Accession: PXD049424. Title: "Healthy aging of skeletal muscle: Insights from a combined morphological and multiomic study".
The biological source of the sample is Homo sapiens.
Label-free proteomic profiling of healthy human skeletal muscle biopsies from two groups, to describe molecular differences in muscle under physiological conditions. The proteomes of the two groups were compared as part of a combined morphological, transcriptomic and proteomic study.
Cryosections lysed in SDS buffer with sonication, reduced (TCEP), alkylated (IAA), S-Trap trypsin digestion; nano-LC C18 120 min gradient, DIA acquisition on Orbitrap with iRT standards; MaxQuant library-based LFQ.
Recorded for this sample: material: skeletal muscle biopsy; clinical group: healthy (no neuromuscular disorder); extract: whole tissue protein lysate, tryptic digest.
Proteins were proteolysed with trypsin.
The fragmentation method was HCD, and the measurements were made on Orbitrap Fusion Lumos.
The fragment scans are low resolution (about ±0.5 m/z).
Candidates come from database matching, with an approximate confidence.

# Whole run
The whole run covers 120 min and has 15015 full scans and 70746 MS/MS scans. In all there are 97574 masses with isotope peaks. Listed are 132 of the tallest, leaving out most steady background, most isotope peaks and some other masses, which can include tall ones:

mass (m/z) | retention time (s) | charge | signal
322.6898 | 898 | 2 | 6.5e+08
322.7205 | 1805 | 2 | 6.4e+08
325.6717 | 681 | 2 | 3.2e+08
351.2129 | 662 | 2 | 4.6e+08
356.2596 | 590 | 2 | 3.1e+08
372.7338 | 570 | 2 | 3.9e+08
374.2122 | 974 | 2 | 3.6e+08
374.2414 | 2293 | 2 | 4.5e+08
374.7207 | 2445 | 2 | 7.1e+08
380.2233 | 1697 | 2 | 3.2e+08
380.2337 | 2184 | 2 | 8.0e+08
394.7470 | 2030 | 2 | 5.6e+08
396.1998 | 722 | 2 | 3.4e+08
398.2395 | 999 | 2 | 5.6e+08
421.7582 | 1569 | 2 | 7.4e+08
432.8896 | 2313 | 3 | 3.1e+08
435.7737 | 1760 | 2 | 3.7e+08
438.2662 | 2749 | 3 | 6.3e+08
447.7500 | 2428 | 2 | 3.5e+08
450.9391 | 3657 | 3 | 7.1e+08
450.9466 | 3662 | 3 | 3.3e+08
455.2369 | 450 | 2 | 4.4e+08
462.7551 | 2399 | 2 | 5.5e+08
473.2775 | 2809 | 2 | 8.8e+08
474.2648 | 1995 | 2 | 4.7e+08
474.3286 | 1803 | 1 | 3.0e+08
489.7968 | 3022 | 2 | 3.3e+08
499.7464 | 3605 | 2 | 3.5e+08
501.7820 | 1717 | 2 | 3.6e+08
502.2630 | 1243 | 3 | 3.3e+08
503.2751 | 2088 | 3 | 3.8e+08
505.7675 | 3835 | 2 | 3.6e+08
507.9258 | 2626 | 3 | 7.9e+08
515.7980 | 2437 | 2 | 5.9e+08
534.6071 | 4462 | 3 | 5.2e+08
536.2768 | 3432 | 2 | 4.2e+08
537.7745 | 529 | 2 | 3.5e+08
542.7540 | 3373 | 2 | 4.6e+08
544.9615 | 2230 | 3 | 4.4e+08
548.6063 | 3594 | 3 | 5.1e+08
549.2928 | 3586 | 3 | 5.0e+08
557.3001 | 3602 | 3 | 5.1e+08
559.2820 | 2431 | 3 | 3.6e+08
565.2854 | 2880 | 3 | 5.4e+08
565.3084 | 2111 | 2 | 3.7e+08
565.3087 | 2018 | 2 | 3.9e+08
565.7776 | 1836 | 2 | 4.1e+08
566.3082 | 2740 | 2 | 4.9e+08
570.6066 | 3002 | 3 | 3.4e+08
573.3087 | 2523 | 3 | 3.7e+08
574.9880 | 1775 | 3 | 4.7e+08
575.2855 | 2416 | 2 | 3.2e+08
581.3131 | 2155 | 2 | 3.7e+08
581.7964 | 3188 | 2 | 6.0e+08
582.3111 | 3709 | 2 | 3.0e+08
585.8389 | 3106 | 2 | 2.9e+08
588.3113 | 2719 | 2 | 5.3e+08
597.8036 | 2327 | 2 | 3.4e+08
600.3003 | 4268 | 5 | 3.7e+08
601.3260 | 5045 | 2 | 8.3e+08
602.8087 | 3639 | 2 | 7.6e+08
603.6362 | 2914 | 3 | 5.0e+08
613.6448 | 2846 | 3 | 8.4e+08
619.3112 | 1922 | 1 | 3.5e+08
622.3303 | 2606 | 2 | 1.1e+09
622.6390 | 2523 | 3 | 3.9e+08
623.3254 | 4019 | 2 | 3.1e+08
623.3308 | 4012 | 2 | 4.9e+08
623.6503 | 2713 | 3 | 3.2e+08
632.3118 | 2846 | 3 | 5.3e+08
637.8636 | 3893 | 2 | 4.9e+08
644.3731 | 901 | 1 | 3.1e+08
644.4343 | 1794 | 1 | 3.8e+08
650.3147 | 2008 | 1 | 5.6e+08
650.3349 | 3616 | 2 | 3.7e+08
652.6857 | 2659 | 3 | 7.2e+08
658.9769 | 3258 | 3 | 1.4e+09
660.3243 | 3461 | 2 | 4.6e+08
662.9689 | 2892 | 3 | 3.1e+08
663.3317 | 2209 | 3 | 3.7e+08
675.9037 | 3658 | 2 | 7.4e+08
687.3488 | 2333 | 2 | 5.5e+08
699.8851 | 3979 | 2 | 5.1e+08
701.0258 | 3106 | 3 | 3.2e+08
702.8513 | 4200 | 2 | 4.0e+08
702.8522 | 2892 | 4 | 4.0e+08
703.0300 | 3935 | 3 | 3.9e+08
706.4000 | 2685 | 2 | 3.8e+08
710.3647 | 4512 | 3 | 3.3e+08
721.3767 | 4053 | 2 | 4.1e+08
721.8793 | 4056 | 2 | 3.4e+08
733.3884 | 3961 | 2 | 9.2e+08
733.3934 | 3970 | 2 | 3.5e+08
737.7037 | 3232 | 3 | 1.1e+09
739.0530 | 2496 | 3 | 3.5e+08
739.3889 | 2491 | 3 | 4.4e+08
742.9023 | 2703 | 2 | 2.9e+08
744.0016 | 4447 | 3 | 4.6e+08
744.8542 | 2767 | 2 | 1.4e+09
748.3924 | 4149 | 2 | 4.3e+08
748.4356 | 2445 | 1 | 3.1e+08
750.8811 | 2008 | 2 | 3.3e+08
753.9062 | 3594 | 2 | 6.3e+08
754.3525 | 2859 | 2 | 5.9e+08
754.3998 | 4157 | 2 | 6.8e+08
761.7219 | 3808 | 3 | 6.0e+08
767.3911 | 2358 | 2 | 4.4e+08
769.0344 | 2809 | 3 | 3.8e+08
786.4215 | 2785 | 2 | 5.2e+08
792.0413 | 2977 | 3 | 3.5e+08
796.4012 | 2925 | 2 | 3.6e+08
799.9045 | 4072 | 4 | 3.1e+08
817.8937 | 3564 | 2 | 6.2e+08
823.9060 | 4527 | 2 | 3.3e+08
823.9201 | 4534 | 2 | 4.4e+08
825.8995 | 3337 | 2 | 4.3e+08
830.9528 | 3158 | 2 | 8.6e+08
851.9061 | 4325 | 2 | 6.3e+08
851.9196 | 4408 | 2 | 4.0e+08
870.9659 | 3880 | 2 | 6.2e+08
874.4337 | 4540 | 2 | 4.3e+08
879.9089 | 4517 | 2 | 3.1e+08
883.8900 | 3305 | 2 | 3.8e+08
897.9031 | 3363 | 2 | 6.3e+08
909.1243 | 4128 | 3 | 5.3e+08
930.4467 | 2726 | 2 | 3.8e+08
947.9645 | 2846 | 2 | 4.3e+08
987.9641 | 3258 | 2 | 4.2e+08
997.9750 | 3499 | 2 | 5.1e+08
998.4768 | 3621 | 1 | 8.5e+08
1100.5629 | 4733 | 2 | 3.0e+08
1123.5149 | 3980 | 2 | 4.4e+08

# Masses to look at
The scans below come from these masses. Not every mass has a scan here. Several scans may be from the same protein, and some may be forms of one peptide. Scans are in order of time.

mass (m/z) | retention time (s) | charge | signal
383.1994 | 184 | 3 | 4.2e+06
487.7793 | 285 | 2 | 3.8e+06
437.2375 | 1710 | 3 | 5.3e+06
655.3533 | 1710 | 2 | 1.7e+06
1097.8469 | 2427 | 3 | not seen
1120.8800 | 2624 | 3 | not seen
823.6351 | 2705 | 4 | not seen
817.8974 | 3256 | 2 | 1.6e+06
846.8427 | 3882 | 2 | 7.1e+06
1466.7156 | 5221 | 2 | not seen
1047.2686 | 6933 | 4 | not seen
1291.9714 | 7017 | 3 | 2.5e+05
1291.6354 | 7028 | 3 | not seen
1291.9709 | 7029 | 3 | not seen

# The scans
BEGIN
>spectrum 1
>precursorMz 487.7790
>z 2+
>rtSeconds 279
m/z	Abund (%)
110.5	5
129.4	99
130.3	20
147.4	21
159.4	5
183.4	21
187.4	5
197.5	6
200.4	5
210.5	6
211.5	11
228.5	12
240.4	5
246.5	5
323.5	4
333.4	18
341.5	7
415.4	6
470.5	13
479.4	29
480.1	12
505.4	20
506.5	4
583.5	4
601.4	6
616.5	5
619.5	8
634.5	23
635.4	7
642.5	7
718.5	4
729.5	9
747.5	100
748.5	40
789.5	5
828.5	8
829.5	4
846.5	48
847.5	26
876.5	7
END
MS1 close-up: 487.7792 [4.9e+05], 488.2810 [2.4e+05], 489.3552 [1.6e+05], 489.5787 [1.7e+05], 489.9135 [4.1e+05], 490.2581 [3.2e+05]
Hits:
1. KVLEGDSVK: near certain, 99%
Protein: Myotilin (MYOT, Q9UBF9)
Matched peaks: 147.4 = y1 | 200.4 = a2 | 228.5 = b2 | 246.5 = y2 | 323.5 = b3-H2O | 333.4 = y3 | 341.5 = b3 | 470.5 = b4 | 505.4 = y5 | 506.5 = y5 M+1 | 616.5 = y6-H2O | 634.5 = y6 | 635.4 = y6 M+1 | 642.5 = b6 | 729.5 = b7 | 747.5 = y7 | 748.5 = y7 M+1 | 846.5 = y8 | 847.5 = y8 M+1

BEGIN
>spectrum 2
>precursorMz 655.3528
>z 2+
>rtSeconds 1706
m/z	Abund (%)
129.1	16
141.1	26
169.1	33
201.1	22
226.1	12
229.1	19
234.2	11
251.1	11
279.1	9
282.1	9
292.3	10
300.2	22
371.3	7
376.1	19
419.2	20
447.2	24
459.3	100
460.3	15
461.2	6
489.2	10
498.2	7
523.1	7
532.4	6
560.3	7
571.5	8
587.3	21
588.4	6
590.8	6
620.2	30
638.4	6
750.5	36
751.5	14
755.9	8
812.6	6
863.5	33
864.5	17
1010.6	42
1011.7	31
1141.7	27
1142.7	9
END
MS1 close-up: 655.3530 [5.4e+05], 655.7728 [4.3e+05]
Hits:
1. APMFIYKPQSK: near certain, 99%
Protein: Myotilin (MYOT, Q9UBF9)
Matched peaks: 129.1 = y1-H2O | 141.1 = a2 | 169.1 = b2 | 234.2 = y2 | 282.1 = b3-H2O | 300.2 = b3 | 419.2 = a4 | 447.2 = b4 | 459.3 = y4 | 460.3 = y4 M+1 | 532.4 = a5 | 560.3 = b5 | 571.5 = y9++ | 587.3 = y5 | 588.4 = y5 M+1 | 620.2 = y10++ | 750.5 = y6 | 751.5 = y6 M+1 | 863.5 = y7 | 864.5 = y7 M+1 | 1010.6 = y8 | 1011.7 = y8 M+1 | 1141.7 = y9 | 1142.7 = y9 M+1

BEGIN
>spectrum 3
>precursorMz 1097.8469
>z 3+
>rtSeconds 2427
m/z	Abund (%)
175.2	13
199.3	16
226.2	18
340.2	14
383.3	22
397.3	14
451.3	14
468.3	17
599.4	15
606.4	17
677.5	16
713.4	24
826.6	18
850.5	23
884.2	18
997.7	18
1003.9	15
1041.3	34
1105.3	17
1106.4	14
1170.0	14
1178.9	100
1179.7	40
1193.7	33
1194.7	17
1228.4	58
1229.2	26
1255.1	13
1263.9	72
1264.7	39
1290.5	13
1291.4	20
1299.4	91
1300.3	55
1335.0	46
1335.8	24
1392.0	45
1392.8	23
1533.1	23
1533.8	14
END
Hits:
1. LLGPQNAAAVFQAQDDSGAQ(deam)DSQQHNSEHAR: long shot, 25%
2. LLGPQNAAAVFQAQDDSGAQDSQQ(deam)HNSEHAR: long shot, 20%
3. LLGPQNAAAVFQAQDDSGAQDSQ(deam)QHNSEHAR: long shot, 20%
4. LLGPQNAAAVFQAQ(deam)DDSGAQDSQQHNSEHAR: long shot, 10%
Protein: Myotilin (MYOT, Q9UBF9), if the peptide is right
Matched peaks for the leading candidate: 175.2 = y1 | 199.3 = a2 | 383.3 = y3 | 468.3 = b10++ | 599.4 = y5 | 606.4 = b6-NH3 | 677.5 = b7-NH3 | 713.4 = y6 | 850.5 = y7 | 1003.9 = y28+++ | 1041.3 = b21-H2O++ or y19++ | 1105.3 = y20++ | 1178.9 = y21++ | 1193.7 = y10 | 1194.7 = y10 M+1 | 1228.4 = y22++ | 1255.1 = y23-H2O++ | 1263.9 = y23++ or b13-H2O | 1299.4 = y24++ | 1335.0 = y25++ | 1392.0 = y26++ | 1533.1 = y29++

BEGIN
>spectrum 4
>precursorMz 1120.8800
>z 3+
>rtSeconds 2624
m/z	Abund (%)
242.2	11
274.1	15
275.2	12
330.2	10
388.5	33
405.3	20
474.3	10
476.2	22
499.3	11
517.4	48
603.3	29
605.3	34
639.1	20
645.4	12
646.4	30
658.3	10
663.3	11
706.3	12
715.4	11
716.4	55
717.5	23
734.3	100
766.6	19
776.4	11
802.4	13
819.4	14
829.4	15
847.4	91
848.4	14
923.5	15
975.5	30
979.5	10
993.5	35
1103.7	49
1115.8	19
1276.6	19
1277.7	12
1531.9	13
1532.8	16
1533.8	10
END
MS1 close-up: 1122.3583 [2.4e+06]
Hits:
1. FSASSTLSSHITMSSSAFPASPKQHAGSNPGQR: toss-up, 60%
Protein: Myotilin (MYOT, Q9UBF9), if the peptide is right
Matched peaks: 639.1 = y12++ | 658.3 = y6 | 715.4 = y7 | 766.6 = y15++ | 923.5 = y9 | 1276.6 = y12 | 1277.7 = y12 M+1 | 1531.9 = y15

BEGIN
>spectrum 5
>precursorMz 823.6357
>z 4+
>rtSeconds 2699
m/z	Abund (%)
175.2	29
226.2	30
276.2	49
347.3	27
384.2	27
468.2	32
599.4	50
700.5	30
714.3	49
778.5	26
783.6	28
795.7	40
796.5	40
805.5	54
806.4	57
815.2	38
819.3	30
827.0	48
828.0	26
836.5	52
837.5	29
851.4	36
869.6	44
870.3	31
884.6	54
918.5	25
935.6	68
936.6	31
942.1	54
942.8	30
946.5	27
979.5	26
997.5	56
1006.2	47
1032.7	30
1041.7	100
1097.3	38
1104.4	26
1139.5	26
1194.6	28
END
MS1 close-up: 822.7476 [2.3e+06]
Hits:
1. LLGPQNAAAVFQAQDDSGAQDSQQHN(deam)SEHAR: likely, 75%
2. LLGPQNAAAVFQAQDDSGAQDSQQHNSEHAR(cit): long shot, 5%
The site of the modification is ambiguous.
Protein: Myotilin (MYOT, Q9UBF9)
Matched peaks for the leading candidate: 175.2 = y1 | 599.4 = y5 | 714.3 = y6 | 783.6 = y14++ | 827.0 = y15++ | 836.5 = b9 | 837.5 = b9 M+1 | 851.4 = y7 | 884.6 = y16++ | 918.5 = b10-NH3 | 935.6 = b10 | 936.6 = b10 M+1 | 942.1 = y17++ | 979.5 = y8 | 1006.2 = y18++ | 1041.7 = y19++ | 1194.6 = y10

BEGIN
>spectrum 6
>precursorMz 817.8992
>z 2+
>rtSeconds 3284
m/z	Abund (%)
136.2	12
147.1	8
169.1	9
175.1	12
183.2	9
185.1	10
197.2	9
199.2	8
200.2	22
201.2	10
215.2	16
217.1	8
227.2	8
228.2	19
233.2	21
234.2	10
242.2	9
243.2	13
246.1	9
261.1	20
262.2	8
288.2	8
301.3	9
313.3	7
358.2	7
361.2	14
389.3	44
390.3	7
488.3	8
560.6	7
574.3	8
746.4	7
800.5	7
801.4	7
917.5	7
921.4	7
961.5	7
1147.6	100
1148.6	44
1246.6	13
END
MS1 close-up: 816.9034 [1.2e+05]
Hits:
1. FIQVPENMSIDEGR: very likely, 90%
Protein: Myotilin (MYOT, Q9UBF9)
Matched peaks: 175.1 = y1 | 215.2 = y2-NH3 | 233.2 = a2 | 243.2 = b2-H2O | 261.1 = b2 | 361.2 = y3 or a3 | 389.3 = b3 | 390.3 = b3 M+1 | 488.3 = b4 | 574.3 = y10++ | 800.5 = a7 | 921.4 = y8 | 1147.6 = y10 | 1148.6 = y10 M+1 | 1246.6 = y11

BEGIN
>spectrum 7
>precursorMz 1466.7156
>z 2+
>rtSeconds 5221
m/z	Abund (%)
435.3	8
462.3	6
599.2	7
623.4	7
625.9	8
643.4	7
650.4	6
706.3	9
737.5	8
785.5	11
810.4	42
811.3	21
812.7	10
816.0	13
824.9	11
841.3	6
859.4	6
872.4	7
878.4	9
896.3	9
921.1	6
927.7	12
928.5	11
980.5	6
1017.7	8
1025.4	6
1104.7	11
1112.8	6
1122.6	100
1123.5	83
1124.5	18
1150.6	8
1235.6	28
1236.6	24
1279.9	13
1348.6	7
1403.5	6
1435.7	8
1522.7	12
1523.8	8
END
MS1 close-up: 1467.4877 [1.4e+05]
Hits:
1. VTTTYNQSPASFLSSILPSQPDYNSSK: very likely, 90%
Protein: Myotilin (MYOT, Q9UBF9)
Matched peaks: 435.3 = y4 | 810.4 = y7 | 811.3 = y7 M+1 | 878.4 = b8-NH3 | 1025.4 = y9 | 1122.6 = y10 | 1123.5 = y10 M+1 | 1150.6 = b11 | 1235.6 = y11 | 1236.6 = y11 M+1 | 1348.6 = y12 | 1435.7 = y13 | 1522.7 = y14 | 1523.8 = y14 M+1

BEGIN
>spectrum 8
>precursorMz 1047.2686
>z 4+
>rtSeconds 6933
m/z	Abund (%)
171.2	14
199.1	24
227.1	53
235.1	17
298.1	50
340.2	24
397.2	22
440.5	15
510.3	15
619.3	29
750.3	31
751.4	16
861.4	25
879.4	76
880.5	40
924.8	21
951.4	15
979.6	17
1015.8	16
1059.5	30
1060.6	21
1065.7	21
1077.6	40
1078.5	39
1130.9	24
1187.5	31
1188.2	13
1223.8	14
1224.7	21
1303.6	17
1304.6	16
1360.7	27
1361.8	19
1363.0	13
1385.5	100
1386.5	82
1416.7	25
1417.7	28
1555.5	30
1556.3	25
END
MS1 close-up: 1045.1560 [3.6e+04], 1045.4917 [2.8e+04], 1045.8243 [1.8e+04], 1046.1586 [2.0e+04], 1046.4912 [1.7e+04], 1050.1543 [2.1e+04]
Hits:
1. HPAELAMEPTPELPAEVLMVEVEN(deam)VVHEDFQVTEEVK: toss-up, 55%
2. HPAELAMEPTPELPAEVLMVEVENVVHEDFQVTEEVK at M+1: long shot, 25%
Protein: Lon protease homolog, mitochondrial (LONP1, P36776), if the peptide is right
Matched peaks for the leading candidate: 235.1 = b2 | 440.5 = b8++ | 619.3 = b6 | 750.3 = b7 | 751.4 = b7 M+1 | 861.4 = b8-H2O | 879.4 = b8 | 880.5 = b8 M+1 | 951.4 = y16++ | 979.6 = y8 | 1059.5 = b10-H2O | 1060.6 = b10-H2O M+1 | 1065.7 = y18++ | 1077.6 = b10 | 1130.9 = y19++ | 1187.5 = y20++ | 1303.6 = b12 | 1304.6 = b12 M+1 | 1360.7 = y11 | 1361.8 = y11 M+1 | 1385.5 = y24++ | 1416.7 = b13 | 1555.5 = y27++

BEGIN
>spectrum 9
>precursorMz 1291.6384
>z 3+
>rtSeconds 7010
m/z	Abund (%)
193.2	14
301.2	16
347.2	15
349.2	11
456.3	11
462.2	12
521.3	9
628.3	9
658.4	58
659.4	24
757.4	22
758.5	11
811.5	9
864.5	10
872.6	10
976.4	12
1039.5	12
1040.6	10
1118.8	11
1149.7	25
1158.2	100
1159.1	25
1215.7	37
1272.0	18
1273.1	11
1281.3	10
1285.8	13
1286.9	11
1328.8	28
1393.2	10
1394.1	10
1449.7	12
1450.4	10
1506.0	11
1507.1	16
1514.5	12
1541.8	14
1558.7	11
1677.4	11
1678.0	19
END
Hits:
1. GYQGDPSSALLELLDPEQNANFLDHYLDVPVDLSK: very likely, 90%
Protein: Lon protease homolog, mitochondrial (LONP1, P36776)
Matched peaks: 193.2 = a2 | 347.2 = y3 | 349.2 = b3 | 462.2 = y4 | 521.3 = b5 | 658.4 = y6 | 659.4 = y6 M+1 | 757.4 = y7 | 758.5 = y7 M+1 | 872.6 = y8 | 976.4 = b10 | 1272.0 = y22++ | 1393.2 = y24++ | 1449.7 = y25++ | 1506.0 = y26++ | 1541.8 = b15-H2O or y27++ | 1558.7 = b28++

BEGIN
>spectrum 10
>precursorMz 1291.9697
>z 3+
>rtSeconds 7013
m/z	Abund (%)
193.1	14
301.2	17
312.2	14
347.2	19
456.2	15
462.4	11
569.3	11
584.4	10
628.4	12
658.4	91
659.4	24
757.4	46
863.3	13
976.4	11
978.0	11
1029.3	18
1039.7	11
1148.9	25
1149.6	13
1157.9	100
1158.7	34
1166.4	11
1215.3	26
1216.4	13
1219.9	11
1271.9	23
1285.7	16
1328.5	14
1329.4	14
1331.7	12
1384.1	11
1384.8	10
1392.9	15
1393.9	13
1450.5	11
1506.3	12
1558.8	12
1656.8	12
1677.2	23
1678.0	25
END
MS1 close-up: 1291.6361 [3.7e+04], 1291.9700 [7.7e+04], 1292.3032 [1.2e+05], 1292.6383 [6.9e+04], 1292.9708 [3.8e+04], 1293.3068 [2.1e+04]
Hits:
1. GYQGDPSSALLELLDPEQNANFLDHYLDVPVDLSK at M+1: long shot, 25%
2. GYQGDPSSALLELLDPEQN(deam)ANFLDHYLDVPVDLSK: long shot, 20%
3. GYQGDPSSALLELLDPEQNAN(deam)FLDHYLDVPVDLSK: long shot, 20%
4. GYQGDPSSALLELLDPEQ(deam)NANFLDHYLDVPVDLSK: long shot, 15%
Protein: Lon protease homolog, mitochondrial (LONP1, P36776)
Matched peaks for the leading candidate: 193.1 = a2 | 347.2 = y3 | 462.4 = y4 | 658.4 = y6 | 659.4 = y6 M+1 | 757.4 = y7 | 863.3 = b9 | 976.4 = b10 | 1157.9 = y20++ | 1215.3 = y21++ | 1271.9 = y22++ | 1285.7 = y11 | 1328.5 = y23++ | 1331.7 = b13 | 1392.9 = y24++ | 1558.8 = b28++ | 1656.8 = b16 or b30++ | 1677.2 = y30++

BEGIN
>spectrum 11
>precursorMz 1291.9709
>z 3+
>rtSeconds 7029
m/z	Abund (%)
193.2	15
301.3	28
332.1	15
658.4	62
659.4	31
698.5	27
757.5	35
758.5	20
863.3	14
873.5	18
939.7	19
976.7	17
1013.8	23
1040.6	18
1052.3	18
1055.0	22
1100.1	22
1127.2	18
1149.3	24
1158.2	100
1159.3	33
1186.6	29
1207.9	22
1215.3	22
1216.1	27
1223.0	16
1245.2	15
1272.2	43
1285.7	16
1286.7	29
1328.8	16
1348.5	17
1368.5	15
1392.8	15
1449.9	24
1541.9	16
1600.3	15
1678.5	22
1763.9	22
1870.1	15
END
Hits:
1. GYQGDPSSALLELLDPEQN(deam)ANFLDHYLDVPVDLSK: long shot, 15%
2. GYQGDPSSALLELLDPEQNAN(deam)FLDHYLDVPVDLSK: long shot, 15%
3. GYQGDPSSALLELLDPEQ(deam)NANFLDHYLDVPVDLSK: long shot, 10%
The site of the modification is ambiguous.
Protein: Lon protease homolog, mitochondrial (LONP1, P36776), if the peptide is right
Matched peaks for the leading candidate: 193.2 = a2 | 332.1 = b3-NH3 | 658.4 = y6 | 659.4 = y6 M+1 | 757.5 = y7 | 758.5 = y7 M+1 | 863.3 = b9 | 976.7 = b10 | 1149.3 = y20-H2O++ | 1158.2 = y20++ | 1272.2 = y22++ | 1285.7 = y11 | 1328.8 = y23++ | 1449.9 = y25++ | 1541.9 = y27++

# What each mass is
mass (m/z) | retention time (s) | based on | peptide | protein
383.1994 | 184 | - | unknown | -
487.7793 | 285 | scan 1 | KVLEGDSVK | MYOT
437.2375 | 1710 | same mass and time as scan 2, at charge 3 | APMFIYKPQSK | MYOT
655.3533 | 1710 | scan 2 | APMFIYKPQSK | MYOT
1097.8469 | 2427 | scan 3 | LLGPQNAAAVFQAQDDSGAQ(deam)DSQQHNSEHAR (only a guess) | MYOT, if the peptide is right
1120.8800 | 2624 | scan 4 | FSASSTLSSHITMSSSAFPASPKQHAGSNPGQR (uncertain) | MYOT, if the peptide is right
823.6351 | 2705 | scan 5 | LLGPQNAAAVFQAQDDSGAQDSQQHN(deam)SEHAR (site uncertain) | MYOT
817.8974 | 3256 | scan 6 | FIQVPENMSIDEGR | MYOT
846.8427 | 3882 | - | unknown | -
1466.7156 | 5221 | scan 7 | VTTTYNQSPASFLSSILPSQPDYNSSK | MYOT
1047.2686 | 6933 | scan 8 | HPAELAMEPTPELPAEVLMVEVEN(deam)VVHEDFQVTEEVK (uncertain) | LONP1, if the peptide is right
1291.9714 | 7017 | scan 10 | GYQGDPSSALLELLDPEQNANFLDHYLDVPVDLSK at M+1 (modification uncertain) | LONP1
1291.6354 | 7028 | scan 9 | GYQGDPSSALLELLDPEQNANFLDHYLDVPVDLSK | LONP1
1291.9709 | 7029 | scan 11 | GYQGDPSSALLELLDPEQN(deam)ANFLDHYLDVPVDLSK (only a guess) | LONP1, if the peptide is right

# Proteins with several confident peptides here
- Scans 1, 2, 5, 6 and 7: 5 peptides of Myotilin (MYOT, Q9UBF9). These scans cover residues 85-111, 189-219, 252-265 and 348-367 of its 498 residues. Scans 3 and 4 may belong here too.